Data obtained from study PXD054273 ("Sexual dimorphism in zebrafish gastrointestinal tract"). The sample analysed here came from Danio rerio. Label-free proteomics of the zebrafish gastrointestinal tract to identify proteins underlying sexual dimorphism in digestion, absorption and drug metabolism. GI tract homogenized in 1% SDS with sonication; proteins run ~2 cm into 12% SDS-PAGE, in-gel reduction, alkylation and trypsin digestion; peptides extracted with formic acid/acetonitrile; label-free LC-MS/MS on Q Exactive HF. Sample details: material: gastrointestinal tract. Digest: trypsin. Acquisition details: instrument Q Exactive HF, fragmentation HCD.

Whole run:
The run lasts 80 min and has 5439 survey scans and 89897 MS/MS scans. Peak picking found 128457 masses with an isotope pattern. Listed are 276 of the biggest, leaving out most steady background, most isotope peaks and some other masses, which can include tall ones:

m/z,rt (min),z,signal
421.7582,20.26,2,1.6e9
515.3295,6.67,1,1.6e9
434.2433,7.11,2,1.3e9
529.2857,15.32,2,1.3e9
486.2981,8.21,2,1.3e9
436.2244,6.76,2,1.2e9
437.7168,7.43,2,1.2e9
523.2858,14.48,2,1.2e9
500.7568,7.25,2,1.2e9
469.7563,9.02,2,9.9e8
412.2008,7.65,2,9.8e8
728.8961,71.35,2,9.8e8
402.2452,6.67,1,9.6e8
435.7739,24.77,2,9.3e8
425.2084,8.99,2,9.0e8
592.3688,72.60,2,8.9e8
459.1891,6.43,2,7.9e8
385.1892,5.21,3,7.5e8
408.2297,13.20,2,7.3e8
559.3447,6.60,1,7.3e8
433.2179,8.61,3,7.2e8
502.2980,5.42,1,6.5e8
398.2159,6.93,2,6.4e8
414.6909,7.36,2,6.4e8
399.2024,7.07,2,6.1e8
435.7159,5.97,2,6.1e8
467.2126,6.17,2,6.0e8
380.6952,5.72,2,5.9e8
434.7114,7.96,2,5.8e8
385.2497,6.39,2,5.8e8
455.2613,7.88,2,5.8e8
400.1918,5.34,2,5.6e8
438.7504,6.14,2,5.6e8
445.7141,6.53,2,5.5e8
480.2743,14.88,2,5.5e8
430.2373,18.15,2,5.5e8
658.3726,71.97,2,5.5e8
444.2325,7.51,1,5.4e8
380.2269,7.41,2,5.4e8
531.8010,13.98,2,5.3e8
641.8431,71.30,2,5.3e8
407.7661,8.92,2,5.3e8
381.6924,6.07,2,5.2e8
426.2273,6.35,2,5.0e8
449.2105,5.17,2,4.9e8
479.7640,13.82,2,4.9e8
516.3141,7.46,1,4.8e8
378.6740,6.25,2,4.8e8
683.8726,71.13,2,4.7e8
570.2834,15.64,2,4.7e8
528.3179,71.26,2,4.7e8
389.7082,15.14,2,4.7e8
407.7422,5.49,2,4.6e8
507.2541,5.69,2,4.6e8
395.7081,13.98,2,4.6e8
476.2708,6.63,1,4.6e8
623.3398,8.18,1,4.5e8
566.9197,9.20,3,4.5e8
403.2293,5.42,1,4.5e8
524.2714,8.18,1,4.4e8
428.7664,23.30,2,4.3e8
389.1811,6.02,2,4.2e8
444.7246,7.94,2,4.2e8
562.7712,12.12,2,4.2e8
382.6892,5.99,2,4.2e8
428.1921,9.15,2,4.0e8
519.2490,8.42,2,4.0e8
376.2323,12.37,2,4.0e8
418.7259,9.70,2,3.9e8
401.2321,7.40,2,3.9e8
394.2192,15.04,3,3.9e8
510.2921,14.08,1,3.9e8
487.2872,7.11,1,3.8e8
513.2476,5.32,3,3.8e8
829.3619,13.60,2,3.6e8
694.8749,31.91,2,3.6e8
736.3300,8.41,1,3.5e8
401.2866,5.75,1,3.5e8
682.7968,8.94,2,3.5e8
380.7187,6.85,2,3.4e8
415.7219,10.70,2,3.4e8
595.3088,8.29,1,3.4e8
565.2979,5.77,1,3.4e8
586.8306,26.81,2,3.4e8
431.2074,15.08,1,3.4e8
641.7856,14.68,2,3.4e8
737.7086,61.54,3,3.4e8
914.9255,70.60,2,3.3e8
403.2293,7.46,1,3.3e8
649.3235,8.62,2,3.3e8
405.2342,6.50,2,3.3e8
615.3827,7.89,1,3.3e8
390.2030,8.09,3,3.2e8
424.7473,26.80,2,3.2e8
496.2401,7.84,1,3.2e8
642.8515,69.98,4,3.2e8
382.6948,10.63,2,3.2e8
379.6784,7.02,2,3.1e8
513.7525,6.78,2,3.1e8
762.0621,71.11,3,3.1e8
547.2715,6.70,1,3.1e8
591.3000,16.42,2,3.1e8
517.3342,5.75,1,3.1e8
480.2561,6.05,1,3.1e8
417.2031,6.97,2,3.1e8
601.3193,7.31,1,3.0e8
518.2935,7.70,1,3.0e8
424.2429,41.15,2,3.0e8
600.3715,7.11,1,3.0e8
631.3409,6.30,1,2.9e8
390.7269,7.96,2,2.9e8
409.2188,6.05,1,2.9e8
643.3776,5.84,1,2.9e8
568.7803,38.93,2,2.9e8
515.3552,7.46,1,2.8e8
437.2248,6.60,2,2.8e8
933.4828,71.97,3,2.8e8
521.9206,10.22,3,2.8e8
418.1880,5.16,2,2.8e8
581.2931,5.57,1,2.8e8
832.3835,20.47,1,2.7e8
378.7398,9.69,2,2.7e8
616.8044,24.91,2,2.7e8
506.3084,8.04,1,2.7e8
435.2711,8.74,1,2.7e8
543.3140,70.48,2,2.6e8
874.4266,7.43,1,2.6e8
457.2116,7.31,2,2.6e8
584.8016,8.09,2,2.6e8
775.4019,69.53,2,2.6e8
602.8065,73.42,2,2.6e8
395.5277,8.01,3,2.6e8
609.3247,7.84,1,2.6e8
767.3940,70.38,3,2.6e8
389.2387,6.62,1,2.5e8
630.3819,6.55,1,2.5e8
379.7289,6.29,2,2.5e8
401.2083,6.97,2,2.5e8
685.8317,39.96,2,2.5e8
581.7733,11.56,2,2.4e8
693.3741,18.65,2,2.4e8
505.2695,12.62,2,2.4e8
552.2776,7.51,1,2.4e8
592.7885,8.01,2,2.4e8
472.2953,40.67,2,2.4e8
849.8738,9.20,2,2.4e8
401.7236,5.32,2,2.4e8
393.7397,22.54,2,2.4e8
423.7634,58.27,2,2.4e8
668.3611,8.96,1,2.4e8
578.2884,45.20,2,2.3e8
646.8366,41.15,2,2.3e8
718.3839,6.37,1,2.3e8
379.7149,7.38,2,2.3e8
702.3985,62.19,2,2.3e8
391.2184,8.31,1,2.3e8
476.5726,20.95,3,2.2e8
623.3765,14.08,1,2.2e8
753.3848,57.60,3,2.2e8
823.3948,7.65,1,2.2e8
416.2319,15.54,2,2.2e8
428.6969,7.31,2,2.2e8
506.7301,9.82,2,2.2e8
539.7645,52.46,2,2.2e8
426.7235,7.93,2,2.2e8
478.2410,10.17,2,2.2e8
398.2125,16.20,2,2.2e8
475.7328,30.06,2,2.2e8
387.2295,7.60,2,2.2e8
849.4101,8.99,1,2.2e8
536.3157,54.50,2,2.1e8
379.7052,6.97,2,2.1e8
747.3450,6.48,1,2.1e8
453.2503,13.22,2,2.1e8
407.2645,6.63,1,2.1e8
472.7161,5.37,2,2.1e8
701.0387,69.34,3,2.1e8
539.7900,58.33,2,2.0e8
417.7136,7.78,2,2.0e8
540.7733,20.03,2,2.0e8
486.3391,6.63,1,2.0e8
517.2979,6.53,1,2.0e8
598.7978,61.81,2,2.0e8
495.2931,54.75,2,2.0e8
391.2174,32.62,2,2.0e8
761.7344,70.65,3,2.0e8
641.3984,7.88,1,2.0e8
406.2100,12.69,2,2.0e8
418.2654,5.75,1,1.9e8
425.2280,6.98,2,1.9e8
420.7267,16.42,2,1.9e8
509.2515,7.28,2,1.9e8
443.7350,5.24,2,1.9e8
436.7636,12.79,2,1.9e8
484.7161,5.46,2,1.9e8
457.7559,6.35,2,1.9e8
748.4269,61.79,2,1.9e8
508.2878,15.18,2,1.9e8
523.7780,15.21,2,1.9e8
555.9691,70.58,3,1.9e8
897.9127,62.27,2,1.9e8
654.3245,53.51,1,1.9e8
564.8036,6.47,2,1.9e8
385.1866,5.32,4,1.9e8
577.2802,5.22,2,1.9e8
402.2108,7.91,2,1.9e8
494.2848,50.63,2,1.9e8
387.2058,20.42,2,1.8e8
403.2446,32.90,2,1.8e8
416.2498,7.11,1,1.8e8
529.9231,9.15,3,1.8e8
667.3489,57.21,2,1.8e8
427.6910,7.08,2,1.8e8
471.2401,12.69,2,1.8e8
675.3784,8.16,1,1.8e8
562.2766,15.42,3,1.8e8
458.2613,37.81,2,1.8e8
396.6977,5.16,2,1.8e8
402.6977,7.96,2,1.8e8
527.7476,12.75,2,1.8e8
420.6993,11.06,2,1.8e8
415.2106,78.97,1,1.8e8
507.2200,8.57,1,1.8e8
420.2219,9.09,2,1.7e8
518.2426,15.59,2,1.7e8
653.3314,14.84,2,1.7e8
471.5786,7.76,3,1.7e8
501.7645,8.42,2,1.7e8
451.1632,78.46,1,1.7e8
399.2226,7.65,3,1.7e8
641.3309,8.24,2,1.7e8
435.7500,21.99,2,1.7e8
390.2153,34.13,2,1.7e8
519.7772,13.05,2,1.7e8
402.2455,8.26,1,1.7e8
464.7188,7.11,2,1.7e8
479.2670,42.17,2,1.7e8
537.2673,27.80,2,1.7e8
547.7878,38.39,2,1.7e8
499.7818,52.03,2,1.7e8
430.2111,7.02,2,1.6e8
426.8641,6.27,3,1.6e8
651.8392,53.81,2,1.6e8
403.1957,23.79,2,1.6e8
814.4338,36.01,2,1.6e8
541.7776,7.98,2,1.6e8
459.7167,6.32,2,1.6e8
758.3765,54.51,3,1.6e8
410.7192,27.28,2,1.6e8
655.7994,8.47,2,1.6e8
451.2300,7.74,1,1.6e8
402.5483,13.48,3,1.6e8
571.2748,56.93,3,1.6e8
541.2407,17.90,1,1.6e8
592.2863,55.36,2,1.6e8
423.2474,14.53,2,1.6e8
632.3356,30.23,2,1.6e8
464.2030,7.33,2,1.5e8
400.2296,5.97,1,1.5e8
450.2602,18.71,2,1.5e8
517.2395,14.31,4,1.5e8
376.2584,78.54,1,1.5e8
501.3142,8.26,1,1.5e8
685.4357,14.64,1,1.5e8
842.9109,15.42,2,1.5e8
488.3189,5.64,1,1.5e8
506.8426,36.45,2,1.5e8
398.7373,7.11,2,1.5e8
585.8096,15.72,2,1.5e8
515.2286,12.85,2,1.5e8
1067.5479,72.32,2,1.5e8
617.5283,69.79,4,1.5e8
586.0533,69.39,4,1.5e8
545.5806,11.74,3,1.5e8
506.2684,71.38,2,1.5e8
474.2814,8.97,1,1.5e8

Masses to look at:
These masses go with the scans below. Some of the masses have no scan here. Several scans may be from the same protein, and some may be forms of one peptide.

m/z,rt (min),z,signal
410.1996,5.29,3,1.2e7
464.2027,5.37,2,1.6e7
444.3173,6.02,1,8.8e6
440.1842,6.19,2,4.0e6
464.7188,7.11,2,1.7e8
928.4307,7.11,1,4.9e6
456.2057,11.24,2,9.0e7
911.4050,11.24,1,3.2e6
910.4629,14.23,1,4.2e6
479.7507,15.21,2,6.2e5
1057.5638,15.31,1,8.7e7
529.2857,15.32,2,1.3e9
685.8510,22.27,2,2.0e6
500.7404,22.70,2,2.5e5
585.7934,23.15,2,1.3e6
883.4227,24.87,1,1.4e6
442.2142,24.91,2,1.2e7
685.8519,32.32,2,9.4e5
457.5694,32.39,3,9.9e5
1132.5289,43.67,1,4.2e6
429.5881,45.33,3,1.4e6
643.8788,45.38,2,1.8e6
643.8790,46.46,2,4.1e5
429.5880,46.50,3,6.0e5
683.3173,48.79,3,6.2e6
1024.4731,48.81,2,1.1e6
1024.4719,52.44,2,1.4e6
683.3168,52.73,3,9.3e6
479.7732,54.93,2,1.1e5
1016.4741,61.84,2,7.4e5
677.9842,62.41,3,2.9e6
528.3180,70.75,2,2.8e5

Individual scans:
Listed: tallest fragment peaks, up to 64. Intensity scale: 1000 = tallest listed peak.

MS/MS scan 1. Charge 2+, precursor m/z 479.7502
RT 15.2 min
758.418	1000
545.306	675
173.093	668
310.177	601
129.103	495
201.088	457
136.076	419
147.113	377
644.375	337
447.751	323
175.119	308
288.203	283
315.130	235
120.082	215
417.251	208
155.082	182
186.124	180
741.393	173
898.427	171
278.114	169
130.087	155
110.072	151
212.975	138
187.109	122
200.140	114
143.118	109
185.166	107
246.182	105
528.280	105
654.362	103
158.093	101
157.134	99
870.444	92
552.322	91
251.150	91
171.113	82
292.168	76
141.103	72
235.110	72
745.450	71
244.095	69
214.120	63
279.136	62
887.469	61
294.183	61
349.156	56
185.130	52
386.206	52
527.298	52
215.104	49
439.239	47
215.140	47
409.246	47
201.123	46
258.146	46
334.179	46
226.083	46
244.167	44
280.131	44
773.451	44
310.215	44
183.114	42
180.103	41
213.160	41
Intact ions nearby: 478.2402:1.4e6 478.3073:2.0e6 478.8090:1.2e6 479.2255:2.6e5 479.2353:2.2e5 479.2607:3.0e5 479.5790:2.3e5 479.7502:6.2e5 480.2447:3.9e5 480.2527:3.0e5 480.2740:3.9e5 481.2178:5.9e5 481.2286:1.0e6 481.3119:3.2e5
Best match: AENVQELR
Match confidence: high, 99%
From: Apolipoprotein A-Ib (apoa1b, A0A0R4IKF0)
Identified fragments: {"y6": 758.418, "y4": 545.306, "a2": 173.093, "b2": 201.088, "y5": 644.375, "y1": 175.119, "y2": 288.203, "b3": 315.130, "y3": 417.251, "int(NV-CO)": 186.124, "y6-NH3": 741.393, "y4-NH3": 528.280, "y1-NH3": 158.093, "int(EN)": 244.095, "int(NV)": 214.120, "y7": 887.469, "y4-H2O": 527.298, "int(EN-H2O)": 226.083}

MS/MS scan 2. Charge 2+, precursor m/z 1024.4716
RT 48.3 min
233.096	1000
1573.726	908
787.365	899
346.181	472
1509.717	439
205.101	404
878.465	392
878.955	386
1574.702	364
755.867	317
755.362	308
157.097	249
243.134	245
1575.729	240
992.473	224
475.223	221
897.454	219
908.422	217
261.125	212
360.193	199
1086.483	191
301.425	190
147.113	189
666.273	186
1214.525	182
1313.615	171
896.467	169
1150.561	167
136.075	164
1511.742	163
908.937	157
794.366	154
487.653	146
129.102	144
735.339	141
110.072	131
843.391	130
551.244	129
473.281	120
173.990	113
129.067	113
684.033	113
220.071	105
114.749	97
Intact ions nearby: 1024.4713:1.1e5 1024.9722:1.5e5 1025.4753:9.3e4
Best match: TMLEPYVQEYKDQM[+15.9949]EK
Match confidence: high, 99%
From: Apolipoprotein A-Ib (apoa1b, A0A0R4IKF0)
Identified fragments: {"b2": 233.096, "y12": 1573.726, "y12(2+)": 787.365, "b3": 346.181, "y12-CH4SO": 1509.717, "a2": 205.101, "y12-CH4SO(2+) isotope": 755.867, "y12-CH4SO(2+)": 755.362, "int(LE)": 243.134, "prec-CH4SO(2+)": 992.473, "b4": 475.223, "y14(2+)": 908.422, "int(PY)": 261.125, "int(PYV)": 360.193, "y8": 1086.483, "y1": 147.113, "y5": 666.273, "y9": 1214.525, "y10": 1313.615, "immonium Y": 136.075, "y6": 794.366, "y1-H2O": 129.102, "b6": 735.339, "y4": 551.244}

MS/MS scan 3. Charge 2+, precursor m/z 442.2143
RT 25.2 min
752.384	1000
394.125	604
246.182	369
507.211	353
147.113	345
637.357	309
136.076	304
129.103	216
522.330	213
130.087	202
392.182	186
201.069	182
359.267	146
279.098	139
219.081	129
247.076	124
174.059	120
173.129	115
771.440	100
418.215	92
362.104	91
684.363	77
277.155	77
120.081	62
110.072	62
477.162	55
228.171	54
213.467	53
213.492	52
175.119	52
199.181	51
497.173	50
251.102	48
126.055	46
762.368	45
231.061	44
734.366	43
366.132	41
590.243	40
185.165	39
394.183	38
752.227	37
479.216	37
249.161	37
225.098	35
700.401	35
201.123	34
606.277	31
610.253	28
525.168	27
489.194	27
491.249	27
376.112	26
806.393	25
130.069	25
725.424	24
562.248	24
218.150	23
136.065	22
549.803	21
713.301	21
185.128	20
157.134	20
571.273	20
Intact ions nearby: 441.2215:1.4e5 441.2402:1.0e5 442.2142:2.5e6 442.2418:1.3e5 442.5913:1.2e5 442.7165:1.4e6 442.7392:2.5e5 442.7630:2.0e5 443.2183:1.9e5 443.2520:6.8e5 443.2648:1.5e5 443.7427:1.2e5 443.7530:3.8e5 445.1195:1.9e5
Best match: MDDYLVK
Match confidence: high, 99%
From: Apolipoprotein A-Ib (apoa1b, A0A0R4IKF0)
Identified fragments: {"y6": 752.384, "int(DDY)": 394.125, "y2": 246.182, "int(DDYL)": 507.211, "y1": 147.113, "y5": 637.357, "immonium Y": 136.076, "y1-H2O": 129.103, "y4": 522.330, "y1-NH3": 130.087, "int(DYL)": 392.182, "y3": 359.267, "int(DY)": 279.098, "a2": 219.081, "b2": 247.076, "b3": 362.104, "int(YL)": 277.155, "y2-H2O": 228.171, "a4": 497.173, "int(DY-CO)": 251.102, "int(DD)": 231.061, "int(YL-CO)": 249.161, "b4": 525.168, "int(DYLV)": 491.249}

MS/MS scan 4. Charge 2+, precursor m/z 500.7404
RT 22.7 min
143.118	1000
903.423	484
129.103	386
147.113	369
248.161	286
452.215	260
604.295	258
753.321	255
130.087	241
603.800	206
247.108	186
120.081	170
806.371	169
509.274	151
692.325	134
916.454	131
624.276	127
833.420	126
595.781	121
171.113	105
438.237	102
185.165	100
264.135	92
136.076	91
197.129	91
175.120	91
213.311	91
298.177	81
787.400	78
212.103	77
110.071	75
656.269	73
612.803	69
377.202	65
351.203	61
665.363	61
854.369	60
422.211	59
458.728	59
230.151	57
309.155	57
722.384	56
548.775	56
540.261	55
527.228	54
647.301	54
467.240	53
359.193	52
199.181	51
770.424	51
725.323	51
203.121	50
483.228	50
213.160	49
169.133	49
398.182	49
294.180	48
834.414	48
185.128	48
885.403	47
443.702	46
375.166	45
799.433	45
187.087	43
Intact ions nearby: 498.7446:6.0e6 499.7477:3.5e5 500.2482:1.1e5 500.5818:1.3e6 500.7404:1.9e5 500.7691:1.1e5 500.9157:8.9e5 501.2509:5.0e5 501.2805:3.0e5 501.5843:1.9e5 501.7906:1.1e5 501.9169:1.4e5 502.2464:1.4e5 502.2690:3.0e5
Best match: PPNWEETK
Match confidence: high, 99%
From: Apolipoprotein A-Ib (apoa1b, A0A0R4IKF0)
Identified fragments: {"y7": 903.423, "y1-H2O": 129.103, "y1": 147.113, "y2": 248.161, "y7(2+)": 452.215, "b6": 753.321, "y1-NH3": 130.087, "y6": 806.371, "y5": 692.325, "b5": 624.276, "int(PNWEE)": 656.269, "y3": 377.202, "b7": 854.369, "y2-H2O": 230.151, "b3": 309.155, "int(PNWE)": 527.228, "y3-H2O": 359.193, "a6": 725.323, "int(PNW)": 398.182, "y7-H2O": 885.403, "y7-NH3(2+)": 443.702}

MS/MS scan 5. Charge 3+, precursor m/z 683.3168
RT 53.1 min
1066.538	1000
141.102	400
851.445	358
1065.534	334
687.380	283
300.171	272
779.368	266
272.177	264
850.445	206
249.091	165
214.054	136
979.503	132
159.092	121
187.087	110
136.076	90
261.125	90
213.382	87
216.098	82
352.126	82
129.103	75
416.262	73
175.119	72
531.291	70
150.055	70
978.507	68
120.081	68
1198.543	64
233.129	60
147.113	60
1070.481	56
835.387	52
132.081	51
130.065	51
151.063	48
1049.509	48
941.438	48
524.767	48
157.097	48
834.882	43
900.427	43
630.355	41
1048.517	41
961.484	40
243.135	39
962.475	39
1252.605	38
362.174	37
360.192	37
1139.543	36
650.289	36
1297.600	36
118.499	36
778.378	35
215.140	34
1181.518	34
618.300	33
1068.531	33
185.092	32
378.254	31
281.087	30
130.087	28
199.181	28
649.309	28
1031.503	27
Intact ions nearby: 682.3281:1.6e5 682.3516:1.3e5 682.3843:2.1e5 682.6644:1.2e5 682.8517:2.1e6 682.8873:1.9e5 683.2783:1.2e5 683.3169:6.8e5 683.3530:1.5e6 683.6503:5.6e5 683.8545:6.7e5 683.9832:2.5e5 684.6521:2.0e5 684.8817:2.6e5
Best match: TM[+15.9949]LEPYVQEYKDQMEK
Match confidence: high, 99%
From: Apolipoprotein A-Ib (apoa1b, A0A0R4IKF0)
Identified fragments: {"y12(2+)": 779.368, "b2": 249.091, "immonium Y": 136.076, "y1-H2O": 129.103, "y9": 1198.543, "y1": 147.113, "y8": 1070.481, "y13-NH3(2+)": 835.387, "y7": 941.438, "y13-H2O(2+)": 834.882, "y14(2+)": 900.427, "b3": 362.174, "y5": 650.289, "y10": 1297.600, "y6": 778.378, "y9-NH3": 1181.518, "b2-CH4SO": 185.092, "y1-NH3": 130.087, "y10(2+)": 649.309}

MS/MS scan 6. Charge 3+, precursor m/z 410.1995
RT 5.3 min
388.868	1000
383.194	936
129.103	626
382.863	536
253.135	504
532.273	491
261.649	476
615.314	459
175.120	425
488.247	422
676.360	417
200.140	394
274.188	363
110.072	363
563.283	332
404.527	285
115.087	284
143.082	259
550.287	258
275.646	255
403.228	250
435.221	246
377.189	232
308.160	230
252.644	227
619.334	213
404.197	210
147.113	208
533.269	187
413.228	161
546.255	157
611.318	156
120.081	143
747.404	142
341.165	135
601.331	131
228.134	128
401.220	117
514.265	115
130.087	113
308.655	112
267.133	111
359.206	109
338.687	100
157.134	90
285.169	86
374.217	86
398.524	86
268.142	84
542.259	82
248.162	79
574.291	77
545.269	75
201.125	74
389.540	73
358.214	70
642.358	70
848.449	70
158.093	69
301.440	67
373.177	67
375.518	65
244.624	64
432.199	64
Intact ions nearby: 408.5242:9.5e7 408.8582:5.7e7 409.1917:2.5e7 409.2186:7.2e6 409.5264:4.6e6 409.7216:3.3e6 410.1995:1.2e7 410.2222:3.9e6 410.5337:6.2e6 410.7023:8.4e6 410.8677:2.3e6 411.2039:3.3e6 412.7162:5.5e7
Best match: QRQHM[+15.9949]EEVR
Match confidence: high, 99%
From: Apolipoprotein A-Ib (apoa1b, A0A0R4IKF0)
Identified fragments: {"prec-CH4SO(3+)": 388.868, "y4": 532.273, "y5-CH4SO": 615.314, "y1": 175.120, "y2": 274.188, "immonium H": 110.072, "prec-NH3(3+)": 404.527, "b4": 550.287, "b4(2+)": 275.646, "y3": 403.228, "prec-H2O(3+)": 404.197, "b3": 413.228, "y4-H2O": 514.265, "b4-NH3(2+)": 267.133, "b2": 285.169, "b2-NH3": 268.142, "y8-NH3(2+)": 542.259, "y1-NH3": 158.093}

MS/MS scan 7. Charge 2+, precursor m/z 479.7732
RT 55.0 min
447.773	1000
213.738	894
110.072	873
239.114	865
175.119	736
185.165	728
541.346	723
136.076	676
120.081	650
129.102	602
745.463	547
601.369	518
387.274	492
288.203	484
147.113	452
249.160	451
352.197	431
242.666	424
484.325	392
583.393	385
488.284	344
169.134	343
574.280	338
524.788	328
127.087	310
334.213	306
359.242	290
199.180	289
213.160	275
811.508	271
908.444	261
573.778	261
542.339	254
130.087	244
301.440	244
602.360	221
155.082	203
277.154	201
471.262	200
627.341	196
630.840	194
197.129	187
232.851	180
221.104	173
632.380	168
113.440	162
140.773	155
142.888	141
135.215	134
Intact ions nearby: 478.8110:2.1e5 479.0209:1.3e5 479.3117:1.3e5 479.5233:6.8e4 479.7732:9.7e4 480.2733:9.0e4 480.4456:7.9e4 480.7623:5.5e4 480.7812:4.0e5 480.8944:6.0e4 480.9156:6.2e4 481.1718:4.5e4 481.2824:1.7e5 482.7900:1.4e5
Best match: M[+15.9949]PILEAIR
Match confidence: fairly high, 90%
From: Apolipoprotein A-Ib (apoa1b, A0A0R4IKF0)
Identified fragments: {"prec-CH4SO(2+)": 447.773, "y1": 175.119, "y5": 601.369, "y2": 288.203, "y4": 488.284, "y3": 359.242, "y7": 811.508, "b4": 471.262}

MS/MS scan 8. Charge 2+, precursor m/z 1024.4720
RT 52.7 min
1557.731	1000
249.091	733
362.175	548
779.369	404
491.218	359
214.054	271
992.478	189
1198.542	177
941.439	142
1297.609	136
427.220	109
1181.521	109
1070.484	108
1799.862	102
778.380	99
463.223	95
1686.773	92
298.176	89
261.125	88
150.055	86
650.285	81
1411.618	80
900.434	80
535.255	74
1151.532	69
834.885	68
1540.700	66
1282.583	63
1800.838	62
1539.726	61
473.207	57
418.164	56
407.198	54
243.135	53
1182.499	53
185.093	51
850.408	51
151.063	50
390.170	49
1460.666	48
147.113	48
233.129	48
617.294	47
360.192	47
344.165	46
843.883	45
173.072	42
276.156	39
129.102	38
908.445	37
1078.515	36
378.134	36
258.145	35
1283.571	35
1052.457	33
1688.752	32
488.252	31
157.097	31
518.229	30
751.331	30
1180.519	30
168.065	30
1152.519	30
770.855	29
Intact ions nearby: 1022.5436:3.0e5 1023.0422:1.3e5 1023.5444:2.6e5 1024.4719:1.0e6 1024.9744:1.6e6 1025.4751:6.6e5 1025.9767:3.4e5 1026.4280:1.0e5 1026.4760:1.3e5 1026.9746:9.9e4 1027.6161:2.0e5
Same neutral mass as scan 5, at another charge and at about the same time. Shared peaks include that scan's y5, y6, y7, y8, y9, y10, y12(2+) and y14(2+).
Best match: TM[+15.9949]LEPYVQEYKDQMEK
Match confidence: high, 99%
From: Apolipoprotein A-Ib (apoa1b, A0A0R4IKF0)
Identified fragments: {"y12": 1557.731, "b2": 249.091, "b3": 362.175, "y12(2+)": 779.369, "b4": 491.218, "prec-CH4SO(2+)": 992.478, "y9": 1198.542, "y7": 941.439, "y10": 1297.609, "b4-CH4SO": 427.220, "y9-NH3": 1181.521, "y8": 1070.484, "y14": 1799.862, "y6": 778.380, "a4": 463.223, "y13": 1686.773, "b3-CH4SO": 298.176, "int(M[+15.9949]L)": 261.125, "y5": 650.285, "y14(2+)": 900.434, "y4": 535.255, "y13-H2O(2+)": 834.885, "y12-NH3": 1540.700, "y12-H2O": 1539.726, "b4-H2O": 473.207, "y3": 407.198, "int(LE)": 243.135, "b2-CH4SO": 185.093, "b7": 850.408, "y3-NH3": 390.170, "y11": 1460.666, "y1": 147.113, "int(PYVQE)": 617.294, "int(PYV)": 360.192, "b3-H2O": 344.165, "y13(2+)": 843.883, "y2": 276.156, "y1-H2O": 129.102, "y2-H2O": 258.145, "int(PYVQ)": 488.252, "y4-NH3": 518.229, "b6": 751.331, "y9-H2O": 1180.519, "y12-NH3(2+)": 770.855}

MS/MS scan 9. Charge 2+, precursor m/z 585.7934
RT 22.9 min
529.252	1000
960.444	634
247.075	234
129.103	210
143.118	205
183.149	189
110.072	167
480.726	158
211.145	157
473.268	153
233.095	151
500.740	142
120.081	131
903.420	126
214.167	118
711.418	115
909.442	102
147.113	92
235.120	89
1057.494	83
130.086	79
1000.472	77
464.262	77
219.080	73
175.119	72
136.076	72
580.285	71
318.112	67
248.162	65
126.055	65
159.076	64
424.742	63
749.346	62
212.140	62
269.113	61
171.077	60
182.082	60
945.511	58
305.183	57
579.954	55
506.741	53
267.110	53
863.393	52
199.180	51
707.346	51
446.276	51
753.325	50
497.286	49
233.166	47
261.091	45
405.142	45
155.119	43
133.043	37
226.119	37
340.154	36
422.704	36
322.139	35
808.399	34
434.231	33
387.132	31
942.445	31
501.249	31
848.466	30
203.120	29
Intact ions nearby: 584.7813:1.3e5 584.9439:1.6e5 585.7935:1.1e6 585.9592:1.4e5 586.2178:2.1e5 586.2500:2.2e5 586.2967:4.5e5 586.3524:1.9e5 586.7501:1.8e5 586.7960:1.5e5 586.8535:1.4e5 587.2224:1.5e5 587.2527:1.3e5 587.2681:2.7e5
Best match: IPPNWEE[+57.0215]TK
Match confidence: low, 60%
Also possible: IPPNWE[+57.0215]ETK (very low, 10%)
The peaks do not settle the modification site.
From: Apolipoprotein A-Ib (apoa1b, A0A0R4IKF0), if the peptide is right
Identified fragments for the leading candidate: {"y8(2+)": 529.252, "y7": 960.444, "y1-H2O": 129.103, "a2": 183.149, "y7(2+)": 480.726, "b2": 211.145, "y1": 147.113, "y8": 1057.494, "y1-NH3": 130.086, "y2": 248.162, "y5": 749.346, "y6": 863.393, "y3": 434.231, "y7-H2O": 942.445}

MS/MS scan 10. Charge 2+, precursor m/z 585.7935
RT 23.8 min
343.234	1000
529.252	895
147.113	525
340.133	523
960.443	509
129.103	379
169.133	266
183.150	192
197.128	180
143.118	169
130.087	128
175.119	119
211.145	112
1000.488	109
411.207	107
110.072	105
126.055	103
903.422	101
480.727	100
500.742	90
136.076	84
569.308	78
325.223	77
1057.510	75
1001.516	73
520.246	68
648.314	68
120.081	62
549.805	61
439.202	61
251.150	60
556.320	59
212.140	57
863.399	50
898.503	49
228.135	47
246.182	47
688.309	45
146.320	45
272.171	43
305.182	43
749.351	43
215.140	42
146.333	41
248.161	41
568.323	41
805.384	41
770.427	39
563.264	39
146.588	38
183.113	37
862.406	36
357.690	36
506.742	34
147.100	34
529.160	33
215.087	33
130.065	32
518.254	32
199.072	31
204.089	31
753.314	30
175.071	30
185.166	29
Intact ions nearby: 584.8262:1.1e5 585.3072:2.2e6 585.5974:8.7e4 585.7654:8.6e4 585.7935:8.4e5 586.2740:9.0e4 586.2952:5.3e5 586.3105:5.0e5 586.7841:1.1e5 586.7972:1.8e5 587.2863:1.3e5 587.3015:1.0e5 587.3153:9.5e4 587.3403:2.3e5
Best match: IPPNWEE[+57.0215]TK
Match confidence: low, 40%
Also possible: IPPNWE[+57.0215]ETK (very low, 35%)
The peaks do not settle the modification site.
From: Apolipoprotein A-Ib (apoa1b, A0A0R4IKF0), if the peptide is right
Identified fragments for the leading candidate: {"y8(2+)": 529.252, "y1": 147.113, "y7": 960.443, "y1-H2O": 129.103, "a2": 183.150, "y1-NH3": 130.087, "b2": 211.145, "y7(2+)": 480.727, "y8": 1057.510, "y8-H2O(2+)": 520.246, "y6": 863.399, "y5": 749.351, "y2": 248.161, "y4": 563.264}

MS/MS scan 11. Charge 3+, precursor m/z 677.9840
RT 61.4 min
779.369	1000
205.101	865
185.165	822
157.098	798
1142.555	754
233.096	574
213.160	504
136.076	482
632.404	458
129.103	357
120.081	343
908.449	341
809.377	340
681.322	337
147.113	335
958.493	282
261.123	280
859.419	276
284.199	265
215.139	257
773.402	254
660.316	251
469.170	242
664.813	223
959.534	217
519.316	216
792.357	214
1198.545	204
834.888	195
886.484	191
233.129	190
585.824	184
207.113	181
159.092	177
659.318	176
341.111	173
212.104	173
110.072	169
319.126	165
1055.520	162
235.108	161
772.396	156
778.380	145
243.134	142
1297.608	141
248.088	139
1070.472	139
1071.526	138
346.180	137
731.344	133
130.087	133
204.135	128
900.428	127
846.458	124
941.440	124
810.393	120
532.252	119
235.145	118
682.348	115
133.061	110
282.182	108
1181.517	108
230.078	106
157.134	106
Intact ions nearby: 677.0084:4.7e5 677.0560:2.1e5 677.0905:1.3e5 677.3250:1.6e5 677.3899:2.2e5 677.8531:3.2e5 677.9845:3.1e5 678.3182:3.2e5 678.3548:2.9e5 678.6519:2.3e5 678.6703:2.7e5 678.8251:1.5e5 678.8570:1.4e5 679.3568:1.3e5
Relative to scan 5, this peptide measures about 16.00 Da lighter. Recurring here: that scan's y1, y6, y7, y8, y9, y10, y12(2+) and y14(2+). Moved by the same mass: that scan's b2 to 233.096, b3 to 346.180.
Best match: TMLEPYVQEYKDQMEK
Match confidence: high, 99%
From: Apolipoprotein A-Ib (apoa1b, A0A0R4IKF0)
Identified fragments: {"y12(2+)": 779.369, "a2": 205.101, "b2": 233.096, "immonium Y": 136.076, "y1-H2O": 129.103, "y1": 147.113, "y9": 1198.545, "y13-H2O(2+)": 834.888, "y6": 778.380, "y10": 1297.608, "y8": 1070.472, "b3": 346.180, "y1-NH3": 130.087, "y14(2+)": 900.428, "y7": 941.440, "y9-NH3": 1181.517}
Looks chimeric with: VLSFVQSFQDGK (2+, m/z 677.85): y2 204.135, b2 213.160, y6 681.322, y7 809.377, y8 908.449, y9 1055.520, y10 1142.555

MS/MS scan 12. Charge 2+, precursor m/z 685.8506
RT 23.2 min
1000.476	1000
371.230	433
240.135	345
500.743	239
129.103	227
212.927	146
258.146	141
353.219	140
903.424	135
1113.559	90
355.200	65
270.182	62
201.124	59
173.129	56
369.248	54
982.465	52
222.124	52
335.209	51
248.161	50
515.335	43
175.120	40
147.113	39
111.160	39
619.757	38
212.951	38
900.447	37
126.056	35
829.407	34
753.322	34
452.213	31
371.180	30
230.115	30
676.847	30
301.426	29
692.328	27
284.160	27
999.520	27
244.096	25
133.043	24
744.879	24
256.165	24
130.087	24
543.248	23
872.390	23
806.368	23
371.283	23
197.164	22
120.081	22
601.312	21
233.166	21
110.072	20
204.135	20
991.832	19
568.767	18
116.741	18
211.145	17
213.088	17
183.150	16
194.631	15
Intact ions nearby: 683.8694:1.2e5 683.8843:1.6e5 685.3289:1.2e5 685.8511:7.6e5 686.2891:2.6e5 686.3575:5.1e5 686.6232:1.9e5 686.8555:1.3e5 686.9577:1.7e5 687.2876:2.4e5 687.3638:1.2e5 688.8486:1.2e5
Against scan 4, the neutral mass is about 370.22 Da heavier. Shared peaks include scan 4's y1, y2, y5, y6, y7 and y7(2+).
Best match: EKIPPNWEETK
Match confidence: high, 99%
From: Apolipoprotein A-Ib (apoa1b, A0A0R4IKF0)
Identified fragments: {"y8": 1000.476, "b3": 371.230, "b2-H2O": 240.135, "y8(2+)": 500.743, "y1-H2O": 129.103, "b2": 258.146, "b3-H2O": 353.219, "y7": 903.424, "y9": 1113.559, "y8-H2O": 982.465, "y2": 248.161, "y1": 147.113, "int(PPNWEE)": 753.322, "y7(2+)": 452.213, "prec-H2O(2+)": 676.847, "y5": 692.328, "y1-NH3": 130.087, "y6": 806.368, "int(IP)": 211.145, "int(IP-CO)": 183.150}

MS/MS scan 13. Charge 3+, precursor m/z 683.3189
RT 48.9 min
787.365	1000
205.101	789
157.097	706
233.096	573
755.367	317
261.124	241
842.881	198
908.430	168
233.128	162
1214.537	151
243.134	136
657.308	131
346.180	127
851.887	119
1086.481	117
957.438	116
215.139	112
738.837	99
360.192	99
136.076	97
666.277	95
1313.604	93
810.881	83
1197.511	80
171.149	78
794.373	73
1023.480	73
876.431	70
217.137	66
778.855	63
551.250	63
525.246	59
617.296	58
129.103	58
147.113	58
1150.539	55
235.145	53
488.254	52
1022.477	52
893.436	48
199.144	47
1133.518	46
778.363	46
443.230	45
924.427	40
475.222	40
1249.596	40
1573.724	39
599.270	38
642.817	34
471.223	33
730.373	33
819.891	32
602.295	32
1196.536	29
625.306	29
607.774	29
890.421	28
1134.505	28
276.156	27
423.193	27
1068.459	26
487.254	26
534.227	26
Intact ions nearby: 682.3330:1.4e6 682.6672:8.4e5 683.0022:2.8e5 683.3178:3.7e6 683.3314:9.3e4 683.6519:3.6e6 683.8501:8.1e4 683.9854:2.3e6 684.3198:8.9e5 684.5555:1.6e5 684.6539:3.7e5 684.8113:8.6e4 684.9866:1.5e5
The same neutral mass as scan 2, in a different charge state. Shared peaks include scan 2's y5, y6, y8, y9, y10, y12, y12(2+) and y14(2+).
Best match: TMLEPYVQEYKDQM[+15.9949]EK
Match confidence: high, 99%
From: Apolipoprotein A-Ib (apoa1b, A0A0R4IKF0)
Identified fragments: {"y12(2+)": 787.365, "a2": 205.101, "b2": 233.096, "y12-CH4SO(2+)": 755.367, "int(PY)": 261.124, "y13-H2O(2+)": 842.881, "y14(2+)": 908.430, "int(PY-CO)": 233.128, "y9": 1214.537, "int(LE)": 243.134, "y10(2+)": 657.308, "b3": 346.180, "y13(2+)": 851.887, "y8": 1086.481, "y7": 957.438, "int(LE-CO)": 215.139, "y11(2+)": 738.837, "int(PYV)": 360.192, "immonium Y": 136.076, "y5": 666.277, "y10": 1313.604, "y9-NH3": 1197.511, "y6": 794.373, "y14-CH4SO(2+)": 876.431, "y12-NH3(2+)": 778.855, "y4": 551.250, "int(PYVQE)": 617.296, "y1-H2O": 129.103, "y1": 147.113, "y9-CH4SO": 1150.539, "int(PYVQ)": 488.254, "y8-CH4SO": 1022.477, "y7-CH4SO": 893.436, "y12-H2O(2+)": 778.363, "b4": 475.222, "y12": 1573.724, "y6-CH4SO": 730.373, "y13-CH4SO(2+)": 819.891, "y9-H2O": 1196.536, "y10-CH4SO(2+)": 625.306, "y9(2+)": 607.774, "y2": 276.156, "y3": 423.193, "y8-H2O": 1068.459, "y4-CH4SO": 487.254, "y4-NH3": 534.227}

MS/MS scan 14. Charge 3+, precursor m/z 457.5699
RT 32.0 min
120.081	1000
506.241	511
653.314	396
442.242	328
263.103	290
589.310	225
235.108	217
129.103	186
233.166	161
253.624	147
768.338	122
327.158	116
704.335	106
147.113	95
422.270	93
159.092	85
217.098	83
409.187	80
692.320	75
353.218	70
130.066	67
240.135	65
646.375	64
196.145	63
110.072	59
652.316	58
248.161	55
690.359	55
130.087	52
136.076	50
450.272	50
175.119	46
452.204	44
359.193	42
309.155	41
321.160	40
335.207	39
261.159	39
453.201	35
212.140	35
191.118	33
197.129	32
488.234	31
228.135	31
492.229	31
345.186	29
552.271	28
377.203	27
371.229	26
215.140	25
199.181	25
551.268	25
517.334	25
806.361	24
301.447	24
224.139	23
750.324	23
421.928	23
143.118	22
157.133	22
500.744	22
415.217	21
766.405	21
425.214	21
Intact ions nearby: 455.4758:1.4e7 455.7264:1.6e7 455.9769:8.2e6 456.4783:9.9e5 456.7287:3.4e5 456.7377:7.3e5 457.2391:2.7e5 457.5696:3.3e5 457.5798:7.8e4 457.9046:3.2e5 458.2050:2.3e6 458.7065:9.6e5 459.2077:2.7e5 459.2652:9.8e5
The same neutral mass as scan 12, at another charge, but 9 min later. Shared peaks include that scan's b3, y1, y2, y5, y6 and y8(2+).
Best match: EKIPPNWEETK
Match confidence: high, 99%
From: Apolipoprotein A-Ib (apoa1b, A0A0R4IKF0)
Identified fragments: {"y4": 506.241, "y1-H2O": 129.103, "y4(2+)": 253.624, "y1": 147.113, "immonium W": 159.092, "y5": 692.320, "b3-H2O": 353.218, "b2-H2O": 240.135, "y2": 248.161, "y1-NH3": 130.087, "b4-H2O": 450.272, "y3-H2O": 359.193, "int(PPN)": 309.155, "y4-H2O": 488.234, "y8-NH3(2+)": 492.229, "y3": 377.203, "b3": 371.229, "y6": 806.361, "y8(2+)": 500.744}

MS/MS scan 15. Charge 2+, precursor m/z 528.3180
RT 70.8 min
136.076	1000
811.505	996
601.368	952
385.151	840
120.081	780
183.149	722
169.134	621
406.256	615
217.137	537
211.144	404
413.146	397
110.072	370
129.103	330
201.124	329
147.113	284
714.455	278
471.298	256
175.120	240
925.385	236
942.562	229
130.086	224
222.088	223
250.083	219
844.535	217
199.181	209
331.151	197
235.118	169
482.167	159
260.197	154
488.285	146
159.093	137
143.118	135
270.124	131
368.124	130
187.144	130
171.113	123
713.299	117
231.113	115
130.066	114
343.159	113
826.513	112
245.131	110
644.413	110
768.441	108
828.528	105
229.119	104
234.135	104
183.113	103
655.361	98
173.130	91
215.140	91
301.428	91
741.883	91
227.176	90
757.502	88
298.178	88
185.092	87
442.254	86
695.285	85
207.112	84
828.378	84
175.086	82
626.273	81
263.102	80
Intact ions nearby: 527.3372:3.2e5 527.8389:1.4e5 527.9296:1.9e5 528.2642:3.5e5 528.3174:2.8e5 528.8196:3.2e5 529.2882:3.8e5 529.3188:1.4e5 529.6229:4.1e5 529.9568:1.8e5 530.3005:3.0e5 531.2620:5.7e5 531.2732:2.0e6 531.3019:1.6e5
Against scan 7, the neutral mass is about 97.09 Da heavier. The peaks in common include that scan's y1, y4, y5 and y7.
Best match: LMPILEAIR
Match confidence: high, 99%
From: Apolipoprotein A-Ib (apoa1b, A0A0R4IKF0)
Identified fragments: {"y7": 811.505, "y5": 601.368, "y7(2+)": 406.256, "a2": 217.137, "y6": 714.455, "y1": 175.120, "y4": 488.285, "b2": 245.131, "b7": 768.441}

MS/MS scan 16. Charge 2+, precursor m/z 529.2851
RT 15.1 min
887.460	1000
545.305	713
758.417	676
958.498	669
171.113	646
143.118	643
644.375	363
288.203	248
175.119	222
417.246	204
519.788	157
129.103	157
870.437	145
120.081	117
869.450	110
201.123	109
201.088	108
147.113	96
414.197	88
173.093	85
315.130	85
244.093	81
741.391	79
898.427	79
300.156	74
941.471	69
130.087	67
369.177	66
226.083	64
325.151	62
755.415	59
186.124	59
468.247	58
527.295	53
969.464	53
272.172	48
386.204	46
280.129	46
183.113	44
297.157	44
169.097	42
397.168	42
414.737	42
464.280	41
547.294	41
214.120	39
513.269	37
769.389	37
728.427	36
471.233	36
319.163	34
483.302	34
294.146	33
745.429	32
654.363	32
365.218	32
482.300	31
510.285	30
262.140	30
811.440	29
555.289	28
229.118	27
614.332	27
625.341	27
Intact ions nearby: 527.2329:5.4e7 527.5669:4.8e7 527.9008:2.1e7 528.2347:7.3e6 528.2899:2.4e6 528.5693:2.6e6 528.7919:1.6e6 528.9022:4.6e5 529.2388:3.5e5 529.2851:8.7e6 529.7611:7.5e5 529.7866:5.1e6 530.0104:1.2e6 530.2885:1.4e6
Against scan 1, this peptide measures about 99.07 Da heavier. Recurring here: scan 1's y1, y2, y3, y4, y5, y6 and y7. Shifted by that mass: scan 1's b2 to 300.156 (b3 here), b3 to 414.197 (b4 here).
Best match: VAENVQELR
Match confidence: high, 99%
From: Apolipoprotein A-Ib (apoa1b, A0A0R4IKF0)
Identified fragments: {"y7": 887.460, "y4": 545.305, "y6": 758.417, "y8": 958.498, "b2": 171.113, "a2": 143.118, "y5": 644.375, "y2": 288.203, "y1": 175.119, "y3": 417.246, "y7-NH3": 870.437, "y7-H2O": 869.450, "int(AE)": 201.088, "b4": 414.197, "int(AE-CO)": 173.093, "int(AEN)": 315.130, "int(EN)": 244.093, "y6-NH3": 741.391, "b3": 300.156, "y8-NH3": 941.471, "int(EN-H2O)": 226.083, "int(NV-CO)": 186.124, "y4-H2O": 527.295, "a4": 386.204, "int(NV)": 214.120, "b5": 513.269}

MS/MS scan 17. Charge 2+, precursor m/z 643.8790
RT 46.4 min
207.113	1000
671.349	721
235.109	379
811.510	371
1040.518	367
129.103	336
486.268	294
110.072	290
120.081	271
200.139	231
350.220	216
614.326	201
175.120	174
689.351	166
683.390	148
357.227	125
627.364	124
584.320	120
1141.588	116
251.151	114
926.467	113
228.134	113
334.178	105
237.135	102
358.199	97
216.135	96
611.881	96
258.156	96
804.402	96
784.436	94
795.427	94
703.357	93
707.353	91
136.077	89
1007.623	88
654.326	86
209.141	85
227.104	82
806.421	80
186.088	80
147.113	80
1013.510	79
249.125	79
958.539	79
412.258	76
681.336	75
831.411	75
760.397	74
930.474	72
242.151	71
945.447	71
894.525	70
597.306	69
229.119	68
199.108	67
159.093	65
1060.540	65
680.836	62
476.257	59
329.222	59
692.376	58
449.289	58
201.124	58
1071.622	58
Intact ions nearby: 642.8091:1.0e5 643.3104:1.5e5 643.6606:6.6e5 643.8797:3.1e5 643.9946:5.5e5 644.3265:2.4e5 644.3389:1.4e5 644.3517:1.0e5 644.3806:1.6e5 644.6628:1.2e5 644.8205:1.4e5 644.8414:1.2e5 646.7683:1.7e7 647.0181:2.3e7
Compared with scan 15, the neutral mass is about 231.12 Da heavier. Recurring here: that scan's y1 and y7. Shifted by that mass: scan 15's b2 to 476.257 (b4 here).
Best match: SKLM[+15.9949]PILEAIR
Match confidence: fairly high, 90%
From: Apolipoprotein A-Ib (apoa1b, A0A0R4IKF0)
Identified fragments: {"y7": 811.510, "y1": 175.120, "b2": 216.135, "prec-CH4SO(2+)": 611.881, "y9-CH4SO": 1007.623, "y8": 958.539, "b4-CH4SO": 412.258, "b2-NH3": 199.108, "b4": 476.257, "b3": 329.222, "y9": 1071.622}

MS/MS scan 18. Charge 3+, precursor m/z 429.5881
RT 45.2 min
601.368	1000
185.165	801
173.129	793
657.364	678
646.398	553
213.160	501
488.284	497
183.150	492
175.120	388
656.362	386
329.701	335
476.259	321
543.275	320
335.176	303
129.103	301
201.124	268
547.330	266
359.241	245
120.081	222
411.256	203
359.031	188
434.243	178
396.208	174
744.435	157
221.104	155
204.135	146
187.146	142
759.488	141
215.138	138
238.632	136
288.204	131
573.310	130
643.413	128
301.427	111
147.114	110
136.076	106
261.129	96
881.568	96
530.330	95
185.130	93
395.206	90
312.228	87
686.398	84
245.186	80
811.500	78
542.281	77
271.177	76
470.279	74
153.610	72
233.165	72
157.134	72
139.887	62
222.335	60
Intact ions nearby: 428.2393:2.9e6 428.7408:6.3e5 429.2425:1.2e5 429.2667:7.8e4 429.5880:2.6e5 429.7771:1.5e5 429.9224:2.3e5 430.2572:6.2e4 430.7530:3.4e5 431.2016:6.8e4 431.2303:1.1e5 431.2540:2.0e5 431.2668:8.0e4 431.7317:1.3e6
The same neutral mass as scan 17, in a different charge state. Shared peaks include that scan's b4, y1 and y7.
Best match: SKLM[+15.9949]PILEAIR
Match confidence: high, 99%
From: Apolipoprotein A-Ib (apoa1b, A0A0R4IKF0)
Identified fragments: {"y5": 601.368, "y4": 488.284, "y1": 175.120, "b4": 476.259, "y3": 359.241, "b4(2+)": 238.632, "y2": 288.204, "b5": 573.310, "b6": 686.398, "y7": 811.500, "y2-NH3": 271.177, "y4-H2O": 470.279}
Looks chimeric with: VLVLVMGK (2+, m/z 429.78): y1 147.114, y2 204.135, b2 213.160, b3 312.228, y3 335.176, y4 434.243, y5 547.330, y6 646.398, y7 759.488

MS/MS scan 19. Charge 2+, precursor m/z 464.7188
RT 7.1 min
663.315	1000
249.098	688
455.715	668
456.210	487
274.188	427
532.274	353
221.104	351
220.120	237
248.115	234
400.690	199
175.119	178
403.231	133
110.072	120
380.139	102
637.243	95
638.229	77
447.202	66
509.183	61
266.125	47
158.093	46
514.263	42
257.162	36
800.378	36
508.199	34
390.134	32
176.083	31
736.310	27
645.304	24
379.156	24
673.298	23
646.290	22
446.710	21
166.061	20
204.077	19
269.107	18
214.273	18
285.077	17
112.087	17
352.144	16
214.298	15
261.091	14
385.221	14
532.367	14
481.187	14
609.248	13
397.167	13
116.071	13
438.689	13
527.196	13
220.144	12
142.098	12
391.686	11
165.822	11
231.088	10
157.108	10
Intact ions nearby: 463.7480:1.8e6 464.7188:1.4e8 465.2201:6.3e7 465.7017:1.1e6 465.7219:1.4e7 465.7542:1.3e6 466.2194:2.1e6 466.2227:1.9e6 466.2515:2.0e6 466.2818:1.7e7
Compared with scan 6, this peptide measures about 300.15 Da lighter. Shared peaks include scan 6's y1, y2, y3 and y4.
Best match: QHMEEVR
Match confidence: high, 99%
From: Apolipoprotein A-Ib (apoa1b, A0A0R4IKF0)
Identified fragments: {"y5": 663.315, "b2-NH3": 249.098, "prec-H2O(2+)": 455.715, "prec-NH3(2+)": 456.210, "y2": 274.188, "y4": 532.274, "b2-H2O": 248.115, "y6(2+)": 400.690, "y1": 175.119, "y3": 403.231, "immonium H": 110.072, "b3-NH3": 380.139, "b5-H2O": 637.243, "b5-NH3": 638.229, "b4-NH3": 509.183, "b2": 266.125, "y1-NH3": 158.093, "y4-H2O": 514.263, "y2-NH3": 257.162, "y6": 800.378, "b4-H2O": 508.199, "int(MEE)": 390.134, "b6-H2O": 736.310, "y5-H2O": 645.304, "b3-H2O": 379.156, "y5-NH3": 646.290, "int(HM)": 269.107, "immonium R-NH3": 112.087, "int(ME)": 261.091, "y3-H2O": 385.221, "b3": 397.167, "int(HMEE)": 527.196, "y6-H2O(2+)": 391.686, "y1-H2O": 157.108}

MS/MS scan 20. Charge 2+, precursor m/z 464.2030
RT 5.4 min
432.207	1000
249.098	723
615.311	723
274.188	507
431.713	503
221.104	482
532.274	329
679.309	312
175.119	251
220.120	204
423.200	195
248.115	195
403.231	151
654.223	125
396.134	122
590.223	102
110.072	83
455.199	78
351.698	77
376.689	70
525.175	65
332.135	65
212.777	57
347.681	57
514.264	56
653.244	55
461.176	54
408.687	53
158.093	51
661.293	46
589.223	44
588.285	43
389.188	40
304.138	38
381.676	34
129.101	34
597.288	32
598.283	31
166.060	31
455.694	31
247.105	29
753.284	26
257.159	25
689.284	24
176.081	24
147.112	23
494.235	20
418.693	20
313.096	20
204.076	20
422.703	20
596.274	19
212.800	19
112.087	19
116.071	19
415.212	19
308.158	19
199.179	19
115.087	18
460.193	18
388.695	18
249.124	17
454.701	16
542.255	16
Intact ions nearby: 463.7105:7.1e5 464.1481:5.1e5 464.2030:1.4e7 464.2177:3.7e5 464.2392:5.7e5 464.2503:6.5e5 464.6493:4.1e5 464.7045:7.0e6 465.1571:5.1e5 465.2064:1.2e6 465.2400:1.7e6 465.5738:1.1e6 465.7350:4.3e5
Against scan 19, the neutral mass is about 1.03 Da lighter. Recurring here: scan 19's y1, y2, y3 and y4. Shifted by that mass: that scan's b3 to 396.134.
Best match: [-17.0265]-QHM[+15.9949]EEVR
Match confidence: high, 99%
From: Apolipoprotein A-Ib (apoa1b, A0A0R4IKF0)
Identified fragments: {"prec-CH4SO(2+)": 432.207, "b2": 249.098, "y5-CH4SO": 615.311, "y2": 274.188, "a2": 221.104, "y4": 532.274, "y5": 679.309, "y1": 175.119, "y3": 403.231, "b5": 654.223, "b3": 396.134, "b5-CH4SO": 590.223, "immonium H": 110.072, "prec-H2O(2+)": 455.199, "y6-CH4SO(2+)": 376.689, "b4": 525.175, "b3-CH4SO": 332.135, "y4-H2O": 514.264, "b4-CH4SO": 461.176, "y6(2+)": 408.687, "y1-NH3": 158.093, "y5-H2O": 661.293, "prec-NH3(2+)": 455.694, "b6": 753.284, "y2-NH3": 257.159, "immonium R-NH3": 112.087}

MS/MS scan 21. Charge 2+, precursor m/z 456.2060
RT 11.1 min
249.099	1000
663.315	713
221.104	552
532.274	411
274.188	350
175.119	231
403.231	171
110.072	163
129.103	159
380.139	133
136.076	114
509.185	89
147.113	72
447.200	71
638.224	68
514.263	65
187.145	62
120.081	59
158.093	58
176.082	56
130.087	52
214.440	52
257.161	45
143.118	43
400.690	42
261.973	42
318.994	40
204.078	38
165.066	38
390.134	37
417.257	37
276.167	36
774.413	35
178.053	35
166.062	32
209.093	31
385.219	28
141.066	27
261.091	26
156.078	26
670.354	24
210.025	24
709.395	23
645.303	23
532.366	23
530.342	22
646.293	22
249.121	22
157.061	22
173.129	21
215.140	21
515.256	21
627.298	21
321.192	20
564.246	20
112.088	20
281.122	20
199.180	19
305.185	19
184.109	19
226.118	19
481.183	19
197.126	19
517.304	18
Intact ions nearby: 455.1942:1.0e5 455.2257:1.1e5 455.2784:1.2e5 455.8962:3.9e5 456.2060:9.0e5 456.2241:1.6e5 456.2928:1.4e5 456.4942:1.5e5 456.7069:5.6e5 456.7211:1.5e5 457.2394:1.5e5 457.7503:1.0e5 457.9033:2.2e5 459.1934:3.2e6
Relative to scan 20, this peptide measures about 15.99 Da lighter. The peaks in common include scan 20's b2, y1, y2, y3 and y4. Moved by the same mass, divided by the ion's charge: that scan's b3 to 380.139, b4 to 509.185, b5 to 638.224, y5 to 663.315, y6(2+) to 400.690.
Best match: [-17.0265]-QHMEEVR
Match confidence: high, 99%
From: Apolipoprotein A-Ib (apoa1b, A0A0R4IKF0)
Identified fragments: {"b2": 249.099, "y5": 663.315, "a2": 221.104, "y4": 532.274, "y2": 274.188, "y1": 175.119, "y3": 403.231, "immonium H": 110.072, "b3": 380.139, "b4": 509.185, "prec-H2O(2+)": 447.200, "b5": 638.224, "y4-H2O": 514.263, "y1-NH3": 158.093, "y2-NH3": 257.161, "y6(2+)": 400.690, "int(MEE)": 390.134, "y3-H2O": 385.219, "int(ME)": 261.091, "y5-H2O": 645.303, "y5-NH3": 646.293, "immonium R-NH3": 112.088}

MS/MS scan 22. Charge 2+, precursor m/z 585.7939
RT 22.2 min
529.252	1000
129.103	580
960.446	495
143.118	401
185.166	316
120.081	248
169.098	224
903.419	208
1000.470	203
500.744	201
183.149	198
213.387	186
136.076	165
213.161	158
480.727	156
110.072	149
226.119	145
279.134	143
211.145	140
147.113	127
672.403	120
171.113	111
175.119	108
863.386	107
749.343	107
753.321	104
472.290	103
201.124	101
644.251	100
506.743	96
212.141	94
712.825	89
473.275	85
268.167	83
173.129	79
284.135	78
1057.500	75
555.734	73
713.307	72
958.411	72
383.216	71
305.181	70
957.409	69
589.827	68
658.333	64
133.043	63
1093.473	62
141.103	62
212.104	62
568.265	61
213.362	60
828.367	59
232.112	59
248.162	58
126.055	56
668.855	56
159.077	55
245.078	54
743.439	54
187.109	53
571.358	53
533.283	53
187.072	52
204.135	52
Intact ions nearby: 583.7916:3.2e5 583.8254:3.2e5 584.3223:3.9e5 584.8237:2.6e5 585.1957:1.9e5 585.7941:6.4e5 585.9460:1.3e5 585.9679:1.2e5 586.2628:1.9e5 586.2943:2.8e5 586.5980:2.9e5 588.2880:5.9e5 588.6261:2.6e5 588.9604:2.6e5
Best match: IPPNWEE[+57.0215]TK
Match confidence: very low, 35%
Also possible: IPPNWE[+57.0215]ETK (very low, 35%)
The peaks do not settle the modification site.
From: Apolipoprotein A-Ib (apoa1b, A0A0R4IKF0), if the peptide is right
Identified fragments for the leading candidate: {"y8(2+)": 529.252, "y1-H2O": 129.103, "y7": 960.446, "a2": 183.149, "y7(2+)": 480.727, "b2": 211.145, "y1": 147.113, "y6": 863.386, "y5": 749.343, "y8": 1057.500, "y2": 248.162}

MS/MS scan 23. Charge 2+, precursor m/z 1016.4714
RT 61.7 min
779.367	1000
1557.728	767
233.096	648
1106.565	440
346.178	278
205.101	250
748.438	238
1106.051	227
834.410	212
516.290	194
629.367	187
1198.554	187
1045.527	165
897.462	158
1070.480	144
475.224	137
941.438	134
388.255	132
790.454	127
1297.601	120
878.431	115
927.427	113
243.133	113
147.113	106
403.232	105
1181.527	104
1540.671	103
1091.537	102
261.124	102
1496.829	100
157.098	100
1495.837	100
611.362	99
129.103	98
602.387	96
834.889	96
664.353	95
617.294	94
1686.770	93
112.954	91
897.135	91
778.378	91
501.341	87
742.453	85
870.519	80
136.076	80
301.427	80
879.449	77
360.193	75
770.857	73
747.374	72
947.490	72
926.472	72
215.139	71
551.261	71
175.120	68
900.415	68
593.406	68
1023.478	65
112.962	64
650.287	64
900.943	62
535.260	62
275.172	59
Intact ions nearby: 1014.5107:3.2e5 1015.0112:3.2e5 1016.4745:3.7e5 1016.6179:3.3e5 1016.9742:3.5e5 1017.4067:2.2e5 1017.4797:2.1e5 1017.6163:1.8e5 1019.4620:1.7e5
Same neutral mass as scan 11, in a different charge state and at about the same time. The peaks in common include scan 11's y1, y6, y7, y8, y9, y10, y12(2+) and y14(2+).
Best match: TMLEPYVQEYKDQMEK
Match confidence: high, 99%
From: Apolipoprotein A-Ib (apoa1b, A0A0R4IKF0)
Identified fragments: {"y12(2+)": 779.367, "y12": 1557.728, "b2": 233.096, "b3": 346.178, "a2": 205.101, "b7": 834.410, "y9": 1198.554, "y8": 1070.480, "b4": 475.224, "y7": 941.438, "y10": 1297.601, "int(LE)": 243.133, "y1": 147.113, "y9-NH3": 1181.527, "int(PY)": 261.124, "y1-H2O": 129.103, "y13-H2O(2+)": 834.889, "int(PYVQE)": 617.294, "y13": 1686.770, "y6": 778.378, "immonium Y": 136.076, "int(PYV)": 360.193, "y12-NH3(2+)": 770.857, "int(LE-CO)": 215.139, "y14(2+)": 900.415, "y5": 650.287, "y4": 535.260}

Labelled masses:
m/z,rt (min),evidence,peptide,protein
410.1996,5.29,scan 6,QRQHM[+15.9949]EEVR,apoa1b
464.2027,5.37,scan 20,[-17.0265]-QHM[+15.9949]EEVR,apoa1b
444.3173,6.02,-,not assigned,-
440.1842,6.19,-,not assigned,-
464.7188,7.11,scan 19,QHMEEVR,apoa1b
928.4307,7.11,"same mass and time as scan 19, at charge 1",QHMEEVR,apoa1b
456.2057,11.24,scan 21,[-17.0265]-QHMEEVR,apoa1b
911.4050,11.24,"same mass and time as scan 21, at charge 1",[-17.0265]-QHMEEVR,apoa1b
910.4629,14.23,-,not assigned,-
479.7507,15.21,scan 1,AENVQELR,apoa1b
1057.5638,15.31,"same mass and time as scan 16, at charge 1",VAENVQELR,apoa1b
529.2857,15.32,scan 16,VAENVQELR,apoa1b
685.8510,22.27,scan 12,EKIPPNWEETK,apoa1b
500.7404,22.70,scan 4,PPNWEETK,apoa1b
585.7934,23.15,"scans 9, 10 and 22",IPPNWEE[+57.0215]TK (uncertain),"apoa1b, if the peptide is right"
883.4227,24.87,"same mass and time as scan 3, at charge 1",MDDYLVK,apoa1b
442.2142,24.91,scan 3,MDDYLVK,apoa1b
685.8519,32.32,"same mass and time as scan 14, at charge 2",EKIPPNWEETK,apoa1b
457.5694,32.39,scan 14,EKIPPNWEETK,apoa1b
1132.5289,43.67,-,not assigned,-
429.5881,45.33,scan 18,SKLM[+15.9949]PILEAIR,apoa1b
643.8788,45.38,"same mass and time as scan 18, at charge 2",SKLM[+15.9949]PILEAIR,apoa1b
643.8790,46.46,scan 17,SKLM[+15.9949]PILEAIR,apoa1b
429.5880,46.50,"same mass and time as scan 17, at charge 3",SKLM[+15.9949]PILEAIR,apoa1b
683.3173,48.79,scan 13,TMLEPYVQEYKDQM[+15.9949]EK,apoa1b
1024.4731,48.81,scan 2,TMLEPYVQEYKDQM[+15.9949]EK,apoa1b
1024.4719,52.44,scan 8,TM[+15.9949]LEPYVQEYKDQMEK,apoa1b
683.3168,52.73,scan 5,TM[+15.9949]LEPYVQEYKDQMEK,apoa1b
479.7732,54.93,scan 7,M[+15.9949]PILEAIR,apoa1b
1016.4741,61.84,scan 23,TMLEPYVQEYKDQMEK,apoa1b
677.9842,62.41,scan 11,TMLEPYVQEYKDQMEK,apoa1b
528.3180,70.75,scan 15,LMPILEAIR,apoa1b

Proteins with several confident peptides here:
- Scans 1, 2, 3, 4, 5, 6, 7, 8, 11, 12, 13, 14, 15, 16, 17, 18, 19, 20, 21 and 23: 11 peptides of Apolipoprotein A-Ib (apoa1b, A0A0R4IKF0). These scans cover residues 139-154, 166-187 and 190-214 of its 257 residues. Scans 9, 10 and 22 may belong here too.